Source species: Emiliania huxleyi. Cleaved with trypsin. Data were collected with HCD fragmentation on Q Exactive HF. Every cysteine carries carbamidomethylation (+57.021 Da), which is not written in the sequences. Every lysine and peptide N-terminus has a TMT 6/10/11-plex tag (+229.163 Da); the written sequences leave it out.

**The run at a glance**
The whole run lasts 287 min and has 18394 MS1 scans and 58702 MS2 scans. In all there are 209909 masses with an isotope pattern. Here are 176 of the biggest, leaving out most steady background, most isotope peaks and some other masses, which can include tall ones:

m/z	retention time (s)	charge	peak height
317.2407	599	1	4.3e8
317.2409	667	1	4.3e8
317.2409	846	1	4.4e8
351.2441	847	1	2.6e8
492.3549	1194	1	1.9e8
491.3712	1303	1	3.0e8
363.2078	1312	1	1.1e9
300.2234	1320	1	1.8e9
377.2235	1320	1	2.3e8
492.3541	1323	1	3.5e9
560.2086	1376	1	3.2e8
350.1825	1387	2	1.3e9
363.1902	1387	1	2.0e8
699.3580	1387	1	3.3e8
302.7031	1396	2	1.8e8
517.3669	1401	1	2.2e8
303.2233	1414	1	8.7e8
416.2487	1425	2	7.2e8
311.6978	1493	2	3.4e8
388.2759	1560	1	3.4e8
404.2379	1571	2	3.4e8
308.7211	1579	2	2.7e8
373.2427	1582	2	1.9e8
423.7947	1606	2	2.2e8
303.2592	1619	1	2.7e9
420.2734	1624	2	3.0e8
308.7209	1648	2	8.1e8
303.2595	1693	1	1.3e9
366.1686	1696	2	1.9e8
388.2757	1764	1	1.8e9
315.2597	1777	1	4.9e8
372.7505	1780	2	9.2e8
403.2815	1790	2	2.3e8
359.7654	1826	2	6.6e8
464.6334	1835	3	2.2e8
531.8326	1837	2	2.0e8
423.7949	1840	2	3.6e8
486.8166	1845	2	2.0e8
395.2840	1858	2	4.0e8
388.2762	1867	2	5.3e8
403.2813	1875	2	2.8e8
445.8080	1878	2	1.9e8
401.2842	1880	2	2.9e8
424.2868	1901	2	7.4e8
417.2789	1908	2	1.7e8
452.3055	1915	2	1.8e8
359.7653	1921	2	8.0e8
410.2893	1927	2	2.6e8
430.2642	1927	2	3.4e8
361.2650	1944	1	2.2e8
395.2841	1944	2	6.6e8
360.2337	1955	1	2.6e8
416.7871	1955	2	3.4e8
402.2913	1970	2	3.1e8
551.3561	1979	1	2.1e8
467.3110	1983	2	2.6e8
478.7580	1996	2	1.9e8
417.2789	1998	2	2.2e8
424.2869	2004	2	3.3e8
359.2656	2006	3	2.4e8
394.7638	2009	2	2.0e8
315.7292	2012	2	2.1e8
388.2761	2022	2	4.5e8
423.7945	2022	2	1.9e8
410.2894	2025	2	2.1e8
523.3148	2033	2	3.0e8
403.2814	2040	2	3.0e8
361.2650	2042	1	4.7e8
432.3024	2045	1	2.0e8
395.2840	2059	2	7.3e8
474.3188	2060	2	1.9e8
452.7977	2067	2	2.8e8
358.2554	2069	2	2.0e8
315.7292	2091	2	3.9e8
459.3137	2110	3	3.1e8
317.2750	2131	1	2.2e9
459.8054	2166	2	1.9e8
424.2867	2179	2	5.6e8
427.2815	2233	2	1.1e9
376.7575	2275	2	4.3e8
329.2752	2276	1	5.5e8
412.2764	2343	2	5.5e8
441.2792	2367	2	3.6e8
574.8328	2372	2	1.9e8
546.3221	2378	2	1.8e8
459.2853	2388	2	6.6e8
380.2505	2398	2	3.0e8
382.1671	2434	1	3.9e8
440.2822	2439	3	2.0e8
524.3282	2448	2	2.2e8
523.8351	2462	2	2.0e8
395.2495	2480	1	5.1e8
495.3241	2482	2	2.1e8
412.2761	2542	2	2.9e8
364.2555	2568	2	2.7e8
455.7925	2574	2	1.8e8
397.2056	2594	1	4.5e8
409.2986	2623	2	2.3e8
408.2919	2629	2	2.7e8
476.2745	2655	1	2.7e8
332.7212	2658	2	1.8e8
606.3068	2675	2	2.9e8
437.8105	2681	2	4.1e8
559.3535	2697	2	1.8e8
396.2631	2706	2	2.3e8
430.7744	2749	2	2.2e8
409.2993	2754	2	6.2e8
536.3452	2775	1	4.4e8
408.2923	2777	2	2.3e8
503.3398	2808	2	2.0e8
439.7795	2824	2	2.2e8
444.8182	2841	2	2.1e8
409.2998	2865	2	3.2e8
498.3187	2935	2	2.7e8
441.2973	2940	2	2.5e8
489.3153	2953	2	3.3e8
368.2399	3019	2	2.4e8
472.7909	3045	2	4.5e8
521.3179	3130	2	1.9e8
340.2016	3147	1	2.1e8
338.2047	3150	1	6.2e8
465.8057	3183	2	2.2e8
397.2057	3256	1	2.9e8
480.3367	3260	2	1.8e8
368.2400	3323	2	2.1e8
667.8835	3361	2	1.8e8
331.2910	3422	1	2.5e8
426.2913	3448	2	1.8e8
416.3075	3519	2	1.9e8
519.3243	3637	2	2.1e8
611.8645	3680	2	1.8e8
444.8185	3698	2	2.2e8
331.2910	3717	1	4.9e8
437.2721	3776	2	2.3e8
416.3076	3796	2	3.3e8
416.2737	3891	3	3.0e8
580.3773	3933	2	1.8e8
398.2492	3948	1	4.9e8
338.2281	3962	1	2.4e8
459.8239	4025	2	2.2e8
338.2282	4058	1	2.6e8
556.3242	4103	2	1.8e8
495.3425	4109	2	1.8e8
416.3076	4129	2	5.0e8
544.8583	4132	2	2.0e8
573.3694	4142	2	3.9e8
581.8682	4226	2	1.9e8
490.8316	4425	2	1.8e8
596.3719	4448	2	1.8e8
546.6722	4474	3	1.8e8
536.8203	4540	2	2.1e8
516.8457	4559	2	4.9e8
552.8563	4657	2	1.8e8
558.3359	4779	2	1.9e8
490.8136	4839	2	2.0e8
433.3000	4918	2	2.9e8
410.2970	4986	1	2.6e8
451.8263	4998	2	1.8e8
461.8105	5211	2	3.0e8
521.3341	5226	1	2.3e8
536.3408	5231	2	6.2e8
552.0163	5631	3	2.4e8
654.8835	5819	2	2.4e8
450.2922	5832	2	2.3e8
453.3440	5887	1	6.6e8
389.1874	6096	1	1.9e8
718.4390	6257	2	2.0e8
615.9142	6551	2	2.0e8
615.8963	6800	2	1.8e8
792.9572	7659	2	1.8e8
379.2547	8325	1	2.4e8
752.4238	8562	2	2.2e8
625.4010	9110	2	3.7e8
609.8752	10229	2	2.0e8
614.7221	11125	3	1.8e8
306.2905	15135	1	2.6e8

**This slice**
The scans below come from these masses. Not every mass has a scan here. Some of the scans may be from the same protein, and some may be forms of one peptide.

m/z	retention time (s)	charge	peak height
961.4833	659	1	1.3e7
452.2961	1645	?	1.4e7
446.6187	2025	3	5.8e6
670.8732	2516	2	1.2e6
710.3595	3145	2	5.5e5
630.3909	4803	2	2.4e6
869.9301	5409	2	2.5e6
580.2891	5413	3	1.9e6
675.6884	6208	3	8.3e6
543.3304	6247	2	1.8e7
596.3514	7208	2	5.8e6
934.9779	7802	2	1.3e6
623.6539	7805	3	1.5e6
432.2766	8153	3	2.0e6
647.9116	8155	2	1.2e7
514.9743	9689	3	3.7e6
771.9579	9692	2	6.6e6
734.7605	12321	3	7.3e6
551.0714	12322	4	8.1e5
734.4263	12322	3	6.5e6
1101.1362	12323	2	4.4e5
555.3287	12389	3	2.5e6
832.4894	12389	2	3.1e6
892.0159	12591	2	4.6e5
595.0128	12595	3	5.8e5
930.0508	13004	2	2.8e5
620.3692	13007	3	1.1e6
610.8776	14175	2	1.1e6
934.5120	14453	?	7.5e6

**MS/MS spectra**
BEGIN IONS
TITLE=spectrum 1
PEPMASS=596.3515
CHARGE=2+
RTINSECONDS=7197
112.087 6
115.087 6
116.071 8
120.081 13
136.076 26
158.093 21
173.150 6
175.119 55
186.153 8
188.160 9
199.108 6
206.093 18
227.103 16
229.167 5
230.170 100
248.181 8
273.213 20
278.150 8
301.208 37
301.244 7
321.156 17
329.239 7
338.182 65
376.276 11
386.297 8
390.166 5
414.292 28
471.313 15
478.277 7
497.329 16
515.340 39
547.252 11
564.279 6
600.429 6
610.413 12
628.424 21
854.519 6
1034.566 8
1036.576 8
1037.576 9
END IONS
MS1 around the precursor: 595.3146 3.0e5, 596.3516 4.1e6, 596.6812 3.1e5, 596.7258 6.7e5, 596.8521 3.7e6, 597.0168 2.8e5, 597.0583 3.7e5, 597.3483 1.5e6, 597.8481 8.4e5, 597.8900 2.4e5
Fragment assignments:
230.170  cleaved tag
338.182  y2
175.119  y1
515.340  b3
301.208  b1
414.292  b2
136.076  imm. Y
158.093  y1-NH3
628.424  b4
273.213  a1
321.156  y2-NH3
497.329  b3-H2O
227.103  internal PE
610.413  b4-H2O
547.252  y4-NH3
386.297  a2
600.429  a4
112.087  imm. R-NH3
854.519  b6
199.108  internal PE-CO
564.279  y4
390.166  internal PEY
Candidate sequences:
1. ALTLPEYR - very strong, 99%
Source protein: UBC core domain-containing protein (EMIHUDRAFT_416247, R1E340)

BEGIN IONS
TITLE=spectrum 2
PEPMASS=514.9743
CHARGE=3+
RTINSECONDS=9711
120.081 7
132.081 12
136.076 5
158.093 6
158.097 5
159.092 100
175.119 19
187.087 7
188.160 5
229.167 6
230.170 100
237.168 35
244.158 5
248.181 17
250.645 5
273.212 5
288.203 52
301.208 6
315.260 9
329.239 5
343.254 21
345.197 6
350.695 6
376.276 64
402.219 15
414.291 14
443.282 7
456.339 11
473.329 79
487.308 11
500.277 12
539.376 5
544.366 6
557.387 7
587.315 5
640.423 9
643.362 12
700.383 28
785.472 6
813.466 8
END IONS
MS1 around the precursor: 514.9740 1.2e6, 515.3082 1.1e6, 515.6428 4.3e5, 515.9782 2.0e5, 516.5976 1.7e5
Fragment assignments:
230.170  cleaved tag
288.203  y2
343.254  b1
175.119  y1
456.339  b2
315.260  a1
640.423  b4-H2O
557.387  b3
158.093  y1-NH3
539.376  b3-H2O
250.645  y4²⁺
587.315  y5
Candidate sequences:
1. ILTTANLSPDIR - very strong, 99%
Source protein: Small ribosomal subunit protein uS13c (rps13, Q4G349)

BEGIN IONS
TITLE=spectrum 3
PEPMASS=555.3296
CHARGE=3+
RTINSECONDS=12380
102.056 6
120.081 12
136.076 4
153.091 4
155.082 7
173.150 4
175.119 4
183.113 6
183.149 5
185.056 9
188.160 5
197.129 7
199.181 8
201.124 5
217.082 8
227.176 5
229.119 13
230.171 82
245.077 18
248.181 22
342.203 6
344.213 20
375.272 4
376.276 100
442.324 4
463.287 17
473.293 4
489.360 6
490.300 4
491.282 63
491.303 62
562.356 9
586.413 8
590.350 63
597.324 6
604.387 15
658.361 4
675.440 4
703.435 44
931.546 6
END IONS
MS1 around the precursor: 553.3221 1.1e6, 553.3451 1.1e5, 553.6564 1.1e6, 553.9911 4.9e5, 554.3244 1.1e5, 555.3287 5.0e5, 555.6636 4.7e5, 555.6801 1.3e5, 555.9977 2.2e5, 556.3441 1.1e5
Fragment assignments:
376.276  y1
230.171  cleaved tag
590.350  b3
491.282  b2
491.303  y2
703.435  b4
344.213  b1
245.077  internal DE
463.287  a2
604.387  y3
229.119  internal LD
120.081  imm. F
562.356  a3
217.082  internal DE-CO
199.181  internal LL-CO
102.056  imm. E
931.546  b6
342.203  internal LLD
201.124  internal LD-CO
227.176  internal LL
473.293  y2-H2O
675.440  a4
Candidate sequences:
1. NFVLLDELDK - very strong, 99%
Source protein: UBC core domain-containing protein (EMIHUDRAFT_416247, R1E340)

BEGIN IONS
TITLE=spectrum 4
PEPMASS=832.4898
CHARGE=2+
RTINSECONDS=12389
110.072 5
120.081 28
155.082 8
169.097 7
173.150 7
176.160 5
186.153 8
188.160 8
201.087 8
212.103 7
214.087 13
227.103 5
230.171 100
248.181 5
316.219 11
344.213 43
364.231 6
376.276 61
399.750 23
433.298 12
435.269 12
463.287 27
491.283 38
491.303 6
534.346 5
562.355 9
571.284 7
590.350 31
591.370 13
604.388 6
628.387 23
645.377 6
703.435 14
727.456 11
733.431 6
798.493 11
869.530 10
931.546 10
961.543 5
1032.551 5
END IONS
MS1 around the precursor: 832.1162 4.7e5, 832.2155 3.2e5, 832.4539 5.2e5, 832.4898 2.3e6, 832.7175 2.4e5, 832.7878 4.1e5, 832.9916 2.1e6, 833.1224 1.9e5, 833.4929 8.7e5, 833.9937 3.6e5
Same neutral mass as scan 3, in a different charge state and at about the same time. Shared peaks include scan 3's b1, b2, b3, b4, b6, y1, y2 and y3.
Fragment assignments:
230.171  cleaved tag
376.276  y1
344.213  b1
491.283  b2
590.350  b3
120.081  imm. F
463.287  a2
703.435  b4
316.219  a1
931.546  b6
562.355  a3
604.388  y3
491.303  y2
733.431  y4
961.543  y6
Candidate sequences:
1. NFVLLDELDK - very strong, 99%
Source protein: UBC core domain-containing protein (EMIHUDRAFT_416247, R1E340)

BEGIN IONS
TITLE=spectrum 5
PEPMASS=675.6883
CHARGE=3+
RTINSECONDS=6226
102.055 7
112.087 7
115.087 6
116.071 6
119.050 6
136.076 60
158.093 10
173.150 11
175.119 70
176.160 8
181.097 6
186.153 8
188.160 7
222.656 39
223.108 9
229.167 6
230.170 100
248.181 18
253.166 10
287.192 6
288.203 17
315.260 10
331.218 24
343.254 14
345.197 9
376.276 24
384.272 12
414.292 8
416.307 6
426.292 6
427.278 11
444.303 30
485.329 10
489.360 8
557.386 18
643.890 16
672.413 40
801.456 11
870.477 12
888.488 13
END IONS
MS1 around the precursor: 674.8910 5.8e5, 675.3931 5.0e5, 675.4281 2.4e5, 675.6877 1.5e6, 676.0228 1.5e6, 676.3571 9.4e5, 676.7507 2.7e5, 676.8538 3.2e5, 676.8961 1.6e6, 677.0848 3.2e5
Fragment assignments:
230.170  cleaved tag
175.119  y1
136.076  imm. Y
672.413  b4
222.656  y3²⁺
444.303  b2
331.218  b1
557.386  b3
888.488  b6
870.477  b6-H2O
801.456  b5
427.278  y3-NH3
158.093  y1-NH3
102.055  imm. E
112.087  imm. R-NH3
426.292  b2-H2O
416.307  a2
Candidate sequences:
1. TIIDESYQTEGDLRR - very strong, 98%
Source protein: Small ribosomal subunit protein uS13c (rps13, Q4G349)

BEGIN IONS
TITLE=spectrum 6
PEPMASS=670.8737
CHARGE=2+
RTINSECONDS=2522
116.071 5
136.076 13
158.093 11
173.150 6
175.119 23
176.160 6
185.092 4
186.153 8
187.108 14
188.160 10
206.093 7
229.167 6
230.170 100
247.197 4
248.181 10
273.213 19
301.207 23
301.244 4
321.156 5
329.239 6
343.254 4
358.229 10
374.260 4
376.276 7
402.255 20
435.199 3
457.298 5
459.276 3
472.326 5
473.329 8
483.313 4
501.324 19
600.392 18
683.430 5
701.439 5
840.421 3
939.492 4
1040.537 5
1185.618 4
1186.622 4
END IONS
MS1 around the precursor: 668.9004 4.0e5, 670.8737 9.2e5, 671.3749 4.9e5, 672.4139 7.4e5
Fragment assignments:
230.170  cleaved tag
301.207  b1
175.119  y1
402.255  b2
501.324  b3
273.213  a1
600.392  b4
136.076  imm. Y
158.093  y1-NH3
473.329  a3
683.430  b5-H2O
321.156  y2-NH3
1040.537  y9
701.439  b5
374.260  a2
483.313  b3-H2O
939.492  y8
435.199  y3-NH3
840.421  y7
Candidate sequences:
1. ATVVTTSNYR - very strong, 99%
Source protein: fumarylacetoacetase (EMIHUDRAFT_213655, R1DNJ1)

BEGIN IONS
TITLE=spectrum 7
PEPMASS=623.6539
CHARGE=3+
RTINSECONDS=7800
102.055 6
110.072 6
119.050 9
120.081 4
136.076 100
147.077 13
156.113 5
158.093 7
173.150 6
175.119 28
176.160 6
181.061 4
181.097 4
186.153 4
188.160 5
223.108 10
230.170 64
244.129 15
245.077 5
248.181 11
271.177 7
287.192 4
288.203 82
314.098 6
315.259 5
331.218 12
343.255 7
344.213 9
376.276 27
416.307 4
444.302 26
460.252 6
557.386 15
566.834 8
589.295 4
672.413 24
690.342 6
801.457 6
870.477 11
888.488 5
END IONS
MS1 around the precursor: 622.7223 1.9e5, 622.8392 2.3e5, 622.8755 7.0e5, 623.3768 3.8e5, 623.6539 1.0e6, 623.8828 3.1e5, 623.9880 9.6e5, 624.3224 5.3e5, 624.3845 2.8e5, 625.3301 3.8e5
Relative to scan 5, the neutral mass is about 156.10 Da lighter. The peaks in common include that scan's b1, b2, b3, b4, b5, b6 and y1.
Fragment assignments:
136.076  imm. Y
288.203  y2
230.170  cleaved tag
175.119  y1
444.302  b2
672.413  b4
557.386  b3
331.218  b1
870.477  b6-H2O
158.093  y1-NH3
271.177  y2-NH3
102.055  imm. E
801.457  b5
690.342  y6
460.252  y4
245.077  internal DE
888.488  b6
416.307  a2
589.295  y5
Candidate sequences:
1. TIIDESYQTEGDLR - very strong, 99%
Source protein: Small ribosomal subunit protein uS13c (rps13, Q4G349)

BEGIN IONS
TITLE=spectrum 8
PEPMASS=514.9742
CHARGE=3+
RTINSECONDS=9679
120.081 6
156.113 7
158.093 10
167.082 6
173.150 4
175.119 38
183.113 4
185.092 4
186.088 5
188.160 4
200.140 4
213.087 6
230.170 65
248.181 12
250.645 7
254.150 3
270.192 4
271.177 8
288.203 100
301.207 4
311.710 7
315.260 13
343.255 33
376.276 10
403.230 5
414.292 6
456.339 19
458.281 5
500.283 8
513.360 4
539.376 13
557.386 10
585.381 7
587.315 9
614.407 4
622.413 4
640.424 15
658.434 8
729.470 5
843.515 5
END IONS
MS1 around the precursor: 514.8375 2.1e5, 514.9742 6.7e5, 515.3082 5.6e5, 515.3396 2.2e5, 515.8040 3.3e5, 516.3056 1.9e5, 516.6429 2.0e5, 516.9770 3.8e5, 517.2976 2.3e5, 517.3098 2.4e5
The same precursor as scan 2. Shared peaks include that scan's b1, b2, b3, y1, y2, y4²⁺ and y5.
Fragment assignments:
288.203  y2
230.170  cleaved tag
175.119  y1
343.255  b1
456.339  b2
640.424  b4-H2O
315.260  a1
539.376  b3-H2O
557.386  b3
158.093  y1-NH3
587.315  y5
500.283  y4
271.177  y2-NH3
658.434  b4
250.645  y4²⁺
213.087  internal PD
167.082  internal SP-H2O
843.515  b6
186.088  internal AN
403.230  y3
729.470  b5
270.192  y2-H2O
185.092  internal SP
Candidate sequences:
1. ILTTANLSPDIR - very strong, 99%
Source protein: Small ribosomal subunit protein uS13c (rps13, Q4G349)

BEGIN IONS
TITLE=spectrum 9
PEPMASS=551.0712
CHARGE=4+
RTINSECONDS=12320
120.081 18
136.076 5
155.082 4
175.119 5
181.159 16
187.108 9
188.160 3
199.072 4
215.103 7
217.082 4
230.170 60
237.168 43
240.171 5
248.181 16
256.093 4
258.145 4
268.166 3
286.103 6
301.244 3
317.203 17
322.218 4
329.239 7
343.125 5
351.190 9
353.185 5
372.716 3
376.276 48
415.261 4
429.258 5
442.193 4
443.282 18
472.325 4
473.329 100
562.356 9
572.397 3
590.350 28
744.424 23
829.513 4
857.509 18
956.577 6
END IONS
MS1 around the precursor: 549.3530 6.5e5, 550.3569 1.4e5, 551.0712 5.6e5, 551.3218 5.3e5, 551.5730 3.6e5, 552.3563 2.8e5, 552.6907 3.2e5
Fragment assignments:
473.329  y2
230.170  cleaved tag
376.276  y1
237.168  y2²⁺
590.350  b3
744.424  b5
120.081  imm. F
857.509  b6
443.282  b2
187.108  internal VS
562.356  a3
215.103  internal VD
329.239  b1
956.577  b7
829.513  a6
217.082  internal DT
199.072  internal DT-H2O
258.145  internal TGV
155.082  internal PG
301.244  a1
572.397  y3
268.166  internal PGI
Candidate sequences:
1. VNFPGIVSDTGVVDVPK - very strong, 99%
Source protein: UBC core domain-containing protein (EMIHUDRAFT_416247, R1E340)

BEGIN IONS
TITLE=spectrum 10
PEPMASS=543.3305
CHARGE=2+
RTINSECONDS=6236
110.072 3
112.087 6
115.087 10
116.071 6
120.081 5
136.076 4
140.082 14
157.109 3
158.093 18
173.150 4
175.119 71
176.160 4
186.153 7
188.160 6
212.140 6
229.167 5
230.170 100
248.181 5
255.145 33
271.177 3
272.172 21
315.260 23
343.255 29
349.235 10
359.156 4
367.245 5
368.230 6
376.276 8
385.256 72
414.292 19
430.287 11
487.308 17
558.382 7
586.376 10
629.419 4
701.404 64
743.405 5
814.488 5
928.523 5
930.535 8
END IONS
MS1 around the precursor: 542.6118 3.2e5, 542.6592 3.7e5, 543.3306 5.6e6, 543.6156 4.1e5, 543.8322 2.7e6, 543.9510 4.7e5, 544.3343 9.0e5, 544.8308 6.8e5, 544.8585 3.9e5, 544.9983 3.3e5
Fragment assignments:
230.170  cleaved tag
385.256  y3
175.119  y1
701.404  b5
255.145  y2-NH3
343.255  b1
315.260  a1
272.172  y2
158.093  y1-NH3
487.308  b3
430.287  b2
586.376  b4
558.382  a4
368.230  y3-NH3
112.087  imm. R-NH3
743.405  y7
814.488  b6
367.245  y3-H2O
359.156  internal SGVD
157.109  y1-H2O
Candidate sequences:
1. ISGVDLPR - very strong, 98%
Source protein: Small ribosomal subunit protein uS13c (rps13, Q4G349)

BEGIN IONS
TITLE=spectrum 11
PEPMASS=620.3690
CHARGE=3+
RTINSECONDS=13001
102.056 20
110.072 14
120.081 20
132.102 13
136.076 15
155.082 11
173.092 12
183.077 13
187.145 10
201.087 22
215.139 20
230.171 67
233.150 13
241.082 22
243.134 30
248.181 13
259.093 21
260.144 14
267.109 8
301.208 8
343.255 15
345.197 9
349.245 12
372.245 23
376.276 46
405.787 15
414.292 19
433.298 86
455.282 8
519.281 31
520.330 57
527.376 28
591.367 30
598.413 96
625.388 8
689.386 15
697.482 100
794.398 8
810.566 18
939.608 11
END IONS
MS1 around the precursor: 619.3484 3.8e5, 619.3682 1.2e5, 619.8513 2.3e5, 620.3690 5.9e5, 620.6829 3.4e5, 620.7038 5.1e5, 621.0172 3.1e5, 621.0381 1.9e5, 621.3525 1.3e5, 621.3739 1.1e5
Fragment assignments:
697.482  b5
598.413  b4
433.298  y2
230.171  cleaved tag
520.330  y3
376.276  y1
591.367  y4
243.134  internal IE
527.376  b3
241.082  internal EE-H2O
201.087  internal EA
259.093  internal EE
215.139  internal IE-CO
102.056  imm. E
414.292  b2
810.566  b6
343.255  b1
183.077  internal EA-H2O
173.092  internal EA-CO
939.608  b7
Candidate sequences:
1. LALAVIEEAEASGK - very strong, 99%
Source protein: Tryptophan synthase beta chain-like PALP domain-containing protein (EHUX00137_LOCUS17613, A0A7S3WCF1)

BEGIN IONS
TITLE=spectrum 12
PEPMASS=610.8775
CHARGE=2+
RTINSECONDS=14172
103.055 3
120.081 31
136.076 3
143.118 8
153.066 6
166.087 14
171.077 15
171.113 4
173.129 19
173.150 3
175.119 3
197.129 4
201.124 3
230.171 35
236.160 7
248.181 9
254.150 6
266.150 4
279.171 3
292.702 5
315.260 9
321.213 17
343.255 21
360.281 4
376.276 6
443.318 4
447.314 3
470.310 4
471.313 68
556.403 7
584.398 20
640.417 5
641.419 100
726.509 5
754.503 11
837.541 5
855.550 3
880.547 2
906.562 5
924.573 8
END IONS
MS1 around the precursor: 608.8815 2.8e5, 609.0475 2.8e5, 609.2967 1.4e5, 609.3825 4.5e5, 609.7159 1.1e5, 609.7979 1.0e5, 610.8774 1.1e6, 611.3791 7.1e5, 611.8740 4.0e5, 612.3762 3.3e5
Fragment assignments:
641.419  b4
471.313  b2
230.171  cleaved tag
120.081  imm. F
343.255  b1
584.398  b3
173.129  internal SI-CO
166.087  y1
754.503  b5
315.260  a1
143.118  internal IG-CO
924.573  b7-H2O
556.403  a3
837.541  b6-H2O
726.509  a5
443.318  a2
171.113  internal IG
279.171  y2
201.124  internal SI
855.550  b6
Candidate sequences:
1. IQIGLTSIF - very strong, 99%
Source protein: Small ribosomal subunit protein uS13c (rps13, Q4G349)

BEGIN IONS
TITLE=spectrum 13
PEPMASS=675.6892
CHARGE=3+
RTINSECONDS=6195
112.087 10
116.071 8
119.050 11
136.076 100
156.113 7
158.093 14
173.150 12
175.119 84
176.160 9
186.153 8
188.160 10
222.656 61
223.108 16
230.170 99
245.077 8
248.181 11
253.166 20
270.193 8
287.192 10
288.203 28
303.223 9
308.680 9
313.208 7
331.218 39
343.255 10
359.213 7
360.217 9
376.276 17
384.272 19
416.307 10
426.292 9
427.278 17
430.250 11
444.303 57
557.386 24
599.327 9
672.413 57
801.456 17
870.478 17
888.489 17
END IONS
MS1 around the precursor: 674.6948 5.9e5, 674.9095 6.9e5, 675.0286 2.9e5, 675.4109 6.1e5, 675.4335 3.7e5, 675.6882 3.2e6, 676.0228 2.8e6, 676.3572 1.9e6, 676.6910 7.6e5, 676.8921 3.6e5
Same precursor as scan 5. Shared peaks include that scan's b1, b2, b3, b4, b5, b6, y1 and y3²⁺.
Fragment assignments:
136.076  imm. Y
230.170  cleaved tag
175.119  y1
222.656  y3²⁺
444.303  b2
672.413  b4
331.218  b1
557.386  b3
427.278  y3-NH3
888.489  b6
870.478  b6-H2O
801.456  b5
158.093  y1-NH3
112.087  imm. R-NH3
416.307  a2
303.223  a1
599.327  y5-NH3
426.292  b2-H2O
308.680  y5²⁺
270.193  internal LR
245.077  internal DE
313.208  y2-H2O
Candidate sequences:
1. TIIDESYQTEGDLRR - strong, 95%
Source protein: Small ribosomal subunit protein uS13c (rps13, Q4G349)

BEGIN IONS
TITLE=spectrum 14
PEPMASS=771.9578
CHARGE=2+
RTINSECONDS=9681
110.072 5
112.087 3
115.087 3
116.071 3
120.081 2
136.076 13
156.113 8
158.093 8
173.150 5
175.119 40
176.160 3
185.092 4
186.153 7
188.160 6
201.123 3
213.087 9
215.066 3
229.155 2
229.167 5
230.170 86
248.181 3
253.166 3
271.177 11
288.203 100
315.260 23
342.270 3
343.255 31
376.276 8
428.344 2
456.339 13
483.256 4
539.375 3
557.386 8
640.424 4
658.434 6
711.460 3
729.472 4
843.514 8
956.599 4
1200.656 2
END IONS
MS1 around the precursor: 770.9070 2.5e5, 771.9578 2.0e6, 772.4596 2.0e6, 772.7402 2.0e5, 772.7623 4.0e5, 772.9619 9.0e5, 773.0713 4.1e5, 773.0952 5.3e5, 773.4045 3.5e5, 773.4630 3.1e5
The same neutral mass as scan 2, at another charge and at about the same time. Shared peaks include scan 2's b1, b2, b3, y1 and y2.
Fragment assignments:
288.203  y2
230.170  cleaved tag
175.119  y1
343.255  b1
315.260  a1
456.339  b2
271.177  y2-NH3
213.087  internal PD
557.386  b3
158.093  y1-NH3
843.514  b6
658.434  b4
483.256  y4-NH3
640.424  b4-H2O
956.599  b7
185.092  internal SP
729.472  b5
201.123  internal LS
539.375  b3-H2O
112.087  imm. R-NH3
711.460  b5-H2O
428.344  a2
1200.656  y11
Candidate sequences:
1. ILTTANLSPDIR - very strong, 99%
Source protein: Small ribosomal subunit protein uS13c (rps13, Q4G349)

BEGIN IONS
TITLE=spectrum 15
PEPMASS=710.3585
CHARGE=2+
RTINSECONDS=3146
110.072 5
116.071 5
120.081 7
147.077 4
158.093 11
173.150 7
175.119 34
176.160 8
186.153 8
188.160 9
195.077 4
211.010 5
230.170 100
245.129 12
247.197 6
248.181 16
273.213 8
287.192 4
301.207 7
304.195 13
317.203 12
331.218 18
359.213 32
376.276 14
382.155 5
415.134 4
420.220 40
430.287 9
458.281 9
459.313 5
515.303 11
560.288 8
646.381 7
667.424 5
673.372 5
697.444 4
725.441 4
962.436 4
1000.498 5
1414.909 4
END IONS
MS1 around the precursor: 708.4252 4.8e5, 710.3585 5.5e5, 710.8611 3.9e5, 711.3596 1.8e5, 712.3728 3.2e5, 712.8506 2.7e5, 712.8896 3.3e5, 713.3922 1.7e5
Fragment assignments:
230.170  cleaved tag
420.220  y4
175.119  y1
359.213  b1
331.218  a1
515.303  b3
158.093  y1-NH3
458.281  b2
430.287  a2
1000.498  b7
725.441  b5
962.436  y9
697.444  a5
Candidate sequences:
1. EVGPLCDGSTR - moderate, 75%
2. other - very weak, 25%
Source protein: fumarylacetoacetase (EMIHUDRAFT_213655, R1DNJ1), if the peptide is right

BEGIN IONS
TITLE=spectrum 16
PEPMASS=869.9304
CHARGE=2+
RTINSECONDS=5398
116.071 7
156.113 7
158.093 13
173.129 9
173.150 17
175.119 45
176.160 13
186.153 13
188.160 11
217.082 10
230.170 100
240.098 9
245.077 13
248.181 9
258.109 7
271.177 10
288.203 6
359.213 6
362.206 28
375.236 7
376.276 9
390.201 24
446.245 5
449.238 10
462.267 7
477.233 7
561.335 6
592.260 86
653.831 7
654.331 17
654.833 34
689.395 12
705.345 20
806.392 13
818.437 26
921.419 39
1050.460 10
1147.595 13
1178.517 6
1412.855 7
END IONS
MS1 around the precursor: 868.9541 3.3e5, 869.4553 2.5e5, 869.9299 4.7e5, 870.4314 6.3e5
Fragment assignments:
230.170  cleaved tag
592.260  b3
175.119  y1
921.419  b6
362.206  a1
818.437  y7
390.201  b1
705.345  b4
158.093  y1-NH3
245.077  internal DE
806.392  b5
1147.595  y10
689.395  y6
217.082  internal TD
1050.460  b7
271.177  y2-NH3
449.238  a2
240.098  internal EQ-H2O
477.233  b2
462.267  y4
375.236  y3
258.109  internal EQ
1178.517  b8
561.335  y5
288.203  y2
Candidate sequences:
1. CSDLTDEQVSSLR - very strong, 99%
Source protein: Small ribosomal subunit protein uS13c (rps13, Q4G349)

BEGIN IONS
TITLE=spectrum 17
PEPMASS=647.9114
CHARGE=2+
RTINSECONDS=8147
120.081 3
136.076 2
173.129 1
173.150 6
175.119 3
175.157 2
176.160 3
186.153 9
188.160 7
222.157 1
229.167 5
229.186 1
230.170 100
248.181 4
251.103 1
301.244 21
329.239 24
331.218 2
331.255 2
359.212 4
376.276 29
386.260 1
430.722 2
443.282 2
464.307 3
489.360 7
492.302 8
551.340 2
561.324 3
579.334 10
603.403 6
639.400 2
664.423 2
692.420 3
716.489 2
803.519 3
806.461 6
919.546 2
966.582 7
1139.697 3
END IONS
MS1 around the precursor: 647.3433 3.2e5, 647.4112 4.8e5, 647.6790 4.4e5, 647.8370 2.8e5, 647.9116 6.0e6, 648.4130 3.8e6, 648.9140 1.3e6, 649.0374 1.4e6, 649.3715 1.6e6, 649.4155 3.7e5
Fragment assignments:
230.170  cleaved tag
376.276  y1
329.239  b1
301.244  a1
579.334  b3
492.302  b2
489.360  y2
966.582  y6
603.403  y3
806.461  b5
692.420  b4
803.519  y5
561.324  b3-H2O
464.307  a2
551.340  a3
716.489  y4
664.423  a4
919.546  b6
136.076  imm. Y
639.400  precursor-NH3²⁺
251.103  internal YS
Candidate sequences:
1. VYSLNIK - very strong, 99%
Source protein: Small ribosomal subunit protein uS13c (rps13, Q4G349)

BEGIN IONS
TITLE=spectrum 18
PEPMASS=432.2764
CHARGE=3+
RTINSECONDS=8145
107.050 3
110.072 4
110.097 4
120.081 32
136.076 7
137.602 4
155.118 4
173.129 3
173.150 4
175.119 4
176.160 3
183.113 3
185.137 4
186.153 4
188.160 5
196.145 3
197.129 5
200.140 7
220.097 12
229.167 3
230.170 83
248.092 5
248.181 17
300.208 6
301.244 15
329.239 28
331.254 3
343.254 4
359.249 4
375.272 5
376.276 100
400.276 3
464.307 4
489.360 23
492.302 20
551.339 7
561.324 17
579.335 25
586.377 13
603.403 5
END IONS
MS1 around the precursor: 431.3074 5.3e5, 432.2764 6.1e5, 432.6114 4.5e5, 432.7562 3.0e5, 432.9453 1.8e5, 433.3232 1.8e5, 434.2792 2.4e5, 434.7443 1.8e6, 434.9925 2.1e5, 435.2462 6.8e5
Same neutral mass as scan 17, at another charge and at about the same time. The peaks in common include scan 17's b1, b2, b3, y1, y2 and y3.
Fragment assignments:
376.276  y1
230.170  cleaved tag
329.239  b1
579.335  b3
489.360  y2
492.302  b2
561.324  b3-H2O
301.244  a1
586.377  y3-NH3
551.339  a3
136.076  imm. Y
603.403  y3
359.249  y1-NH3
464.307  a2
Candidate sequences:
1. VYSLNIK - very strong, 99%
Source protein: Small ribosomal subunit protein uS13c (rps13, Q4G349)

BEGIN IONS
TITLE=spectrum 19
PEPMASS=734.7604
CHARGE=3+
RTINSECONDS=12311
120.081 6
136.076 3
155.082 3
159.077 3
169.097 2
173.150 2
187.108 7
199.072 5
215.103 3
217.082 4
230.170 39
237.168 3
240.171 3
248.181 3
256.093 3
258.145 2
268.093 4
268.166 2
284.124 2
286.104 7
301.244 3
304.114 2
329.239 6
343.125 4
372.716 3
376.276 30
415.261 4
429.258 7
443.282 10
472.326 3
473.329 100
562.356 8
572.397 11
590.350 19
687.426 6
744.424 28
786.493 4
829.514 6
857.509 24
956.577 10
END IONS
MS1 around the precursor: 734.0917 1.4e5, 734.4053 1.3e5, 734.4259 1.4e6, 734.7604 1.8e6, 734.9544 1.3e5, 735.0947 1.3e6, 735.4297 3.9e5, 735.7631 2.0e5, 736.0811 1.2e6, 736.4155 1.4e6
Fragment assignments:
473.329  y2
230.170  cleaved tag
376.276  y1
744.424  b5
857.509  b6
590.350  b3
572.397  y3
956.577  b7
443.282  b2
562.356  a3
286.104  internal SDT-H2O
187.108  internal VS
829.514  a6
120.081  imm. F
329.239  b1
687.426  y4
199.072  internal DT-H2O
217.082  internal DT
786.493  y5
237.168  y2²⁺
155.082  internal PG
159.077  internal TG
215.103  internal VD
301.244  a1
258.145  internal TGV
304.114  internal SDT
268.166  internal PGI
169.097  internal VS-H2O
Candidate sequences:
1. VNFPGIVSDTGVVDVPK at M+1 - very strong, 99%
Source protein: UBC core domain-containing protein (EMIHUDRAFT_416247, R1E340)

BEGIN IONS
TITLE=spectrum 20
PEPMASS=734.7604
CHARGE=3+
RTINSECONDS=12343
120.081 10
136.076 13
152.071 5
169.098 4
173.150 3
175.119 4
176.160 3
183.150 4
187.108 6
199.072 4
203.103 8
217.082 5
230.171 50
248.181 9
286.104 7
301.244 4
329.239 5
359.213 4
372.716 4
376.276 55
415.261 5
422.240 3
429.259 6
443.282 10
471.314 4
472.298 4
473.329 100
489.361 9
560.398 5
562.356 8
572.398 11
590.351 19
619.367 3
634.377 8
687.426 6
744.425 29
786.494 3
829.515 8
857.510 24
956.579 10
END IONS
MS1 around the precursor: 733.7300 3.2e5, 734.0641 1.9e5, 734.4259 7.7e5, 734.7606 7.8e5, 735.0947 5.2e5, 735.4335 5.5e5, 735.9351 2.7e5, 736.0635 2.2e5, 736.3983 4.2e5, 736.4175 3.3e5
Fragment assignments:
473.329  y2
376.276  y1
230.171  cleaved tag
744.425  b5
857.510  b6
590.351  b3
572.398  y3
120.081  imm. F
443.282  b2
956.579  b7
829.515  a6
562.356  a3
187.108  internal VS
687.426  y4
217.082  internal DT
329.239  b1
199.072  internal DT-H2O
169.098  internal VS-H2O
301.244  a1
786.494  y5
Candidate sequences:
1. VNFPGIVSDTGVVDVPK at M+1 - very strong, 99%
Source protein: UBC core domain-containing protein (EMIHUDRAFT_416247, R1E340)

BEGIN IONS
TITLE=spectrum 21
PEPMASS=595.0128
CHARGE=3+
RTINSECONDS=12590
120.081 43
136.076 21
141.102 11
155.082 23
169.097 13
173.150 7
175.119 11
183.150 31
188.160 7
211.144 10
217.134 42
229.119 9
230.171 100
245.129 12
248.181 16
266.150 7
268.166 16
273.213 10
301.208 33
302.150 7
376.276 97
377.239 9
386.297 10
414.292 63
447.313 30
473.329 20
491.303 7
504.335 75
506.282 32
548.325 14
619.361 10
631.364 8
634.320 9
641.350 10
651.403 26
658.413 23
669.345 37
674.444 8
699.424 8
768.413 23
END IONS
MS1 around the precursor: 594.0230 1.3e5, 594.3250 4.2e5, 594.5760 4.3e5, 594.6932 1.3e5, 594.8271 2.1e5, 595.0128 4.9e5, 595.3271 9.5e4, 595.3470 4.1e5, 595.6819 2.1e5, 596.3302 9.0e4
Fragment assignments:
230.171  cleaved tag
376.276  y1
504.335  y3
120.081  imm. F
217.134  internal PF-CO
669.345  b3
506.282  b2
183.150  internal PL-CO
447.313  y2
651.403  y4
768.413  b4
155.082  internal GP
136.076  imm. Y
268.166  internal PLG
245.129  internal PF
211.144  internal PL
641.350  a3
377.239  b1
302.150  internal GPF
Candidate sequences:
1. FEYVPLGPFGAK - very strong, 99%
Source protein: fumarylacetoacetase (EMIHUDRAFT_213655, R1DNJ1)

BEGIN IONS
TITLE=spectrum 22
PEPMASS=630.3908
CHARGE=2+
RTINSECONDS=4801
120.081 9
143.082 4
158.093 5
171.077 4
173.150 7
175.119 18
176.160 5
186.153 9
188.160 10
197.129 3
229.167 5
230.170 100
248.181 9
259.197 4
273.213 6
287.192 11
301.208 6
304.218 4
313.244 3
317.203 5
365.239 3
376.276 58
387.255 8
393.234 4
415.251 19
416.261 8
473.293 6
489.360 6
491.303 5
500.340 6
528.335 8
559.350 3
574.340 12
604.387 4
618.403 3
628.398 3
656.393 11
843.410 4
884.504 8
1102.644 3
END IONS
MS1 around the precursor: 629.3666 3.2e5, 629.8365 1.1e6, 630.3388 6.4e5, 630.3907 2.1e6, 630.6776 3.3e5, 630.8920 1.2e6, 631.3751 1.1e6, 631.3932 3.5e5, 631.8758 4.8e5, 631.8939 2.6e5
Fragment assignments:
230.170  cleaved tag
376.276  y1
415.251  b2
287.192  b1
656.393  b4
528.335  b3
884.504  b6
387.255  a2
473.293  y2-H2O
500.340  a3
491.303  y2
604.387  y3
259.197  a1
628.398  a4
Candidate sequences:
1. GQLQLDK - strong, 90%
Source protein: fumarylacetoacetase (EMIHUDRAFT_213655, R1DNJ1)

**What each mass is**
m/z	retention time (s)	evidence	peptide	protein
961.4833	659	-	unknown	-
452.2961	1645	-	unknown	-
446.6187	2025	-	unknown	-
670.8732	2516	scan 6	ATVVTTSNYR	fumarylacetoacetase (R1DNJ1)
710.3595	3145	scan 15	EVGPLCDGSTR (uncertain)	fumarylacetoacetase (R1DNJ1), if the peptide is right
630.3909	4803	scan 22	GQLQLDK	fumarylacetoacetase (R1DNJ1)
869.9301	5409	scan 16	CSDLTDEQVSSLR	rps13
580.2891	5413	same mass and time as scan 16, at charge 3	CSDLTDEQVSSLR	rps13
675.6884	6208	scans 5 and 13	TIIDESYQTEGDLRR	rps13
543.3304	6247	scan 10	ISGVDLPR	rps13
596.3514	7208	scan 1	ALTLPEYR	UBC core domain-containing protein (R1E340)
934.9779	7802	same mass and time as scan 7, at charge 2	TIIDESYQTEGDLR	rps13
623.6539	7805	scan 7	TIIDESYQTEGDLR	rps13
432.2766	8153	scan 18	VYSLNIK	rps13
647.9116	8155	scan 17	VYSLNIK	rps13
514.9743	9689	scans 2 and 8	ILTTANLSPDIR	rps13
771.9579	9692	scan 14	ILTTANLSPDIR	rps13
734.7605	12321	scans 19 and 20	VNFPGIVSDTGVVDVPK at M+1	UBC core domain-containing protein (R1E340)
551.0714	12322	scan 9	VNFPGIVSDTGVVDVPK	UBC core domain-containing protein (R1E340)
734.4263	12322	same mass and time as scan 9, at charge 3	VNFPGIVSDTGVVDVPK	UBC core domain-containing protein (R1E340)
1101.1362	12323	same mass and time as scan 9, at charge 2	VNFPGIVSDTGVVDVPK	UBC core domain-containing protein (R1E340)
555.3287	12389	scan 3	NFVLLDELDK	UBC core domain-containing protein (R1E340)
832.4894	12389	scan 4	NFVLLDELDK	UBC core domain-containing protein (R1E340)
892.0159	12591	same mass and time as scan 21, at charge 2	FEYVPLGPFGAK	fumarylacetoacetase (R1DNJ1)
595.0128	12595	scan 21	FEYVPLGPFGAK	fumarylacetoacetase (R1DNJ1)
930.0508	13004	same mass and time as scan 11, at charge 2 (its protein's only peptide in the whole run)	LALAVIEEAEASGK	Tryptophan synthase beta chain-like PALP domain-containing protein (A0A7S3WCF1) (rests on one peptide)
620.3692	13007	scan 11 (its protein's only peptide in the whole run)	LALAVIEEAEASGK	Tryptophan synthase beta chain-like PALP domain-containing protein (A0A7S3WCF1) (rests on one peptide)
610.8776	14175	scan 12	IQIGLTSIF	rps13
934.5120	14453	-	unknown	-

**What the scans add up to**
- Scans 1, 3, 4, 9, 19 and 20: 3 peptides of UBC core domain-containing protein (EMIHUDRAFT_416247, R1E340). These scans cover residues 14-23, 88-104 and 131-138 of its 150 residues.
- Scans 2, 5, 7, 8, 10, 12, 13, 14, 16, 17 and 18: 7 peptides of Small ribosomal subunit protein uS13c (rps13, Q4G349). These scans cover residues 4-11, 15-23 and 33-79 of its 124 residues.
- Scans 6, 21 and 22: 3 peptides of fumarylacetoacetase (EMIHUDRAFT_213655, R1DNJ1). These scans cover residues 183-189, 251-262 and 323-332 of its 587 residues. Scan 15 may belong here too.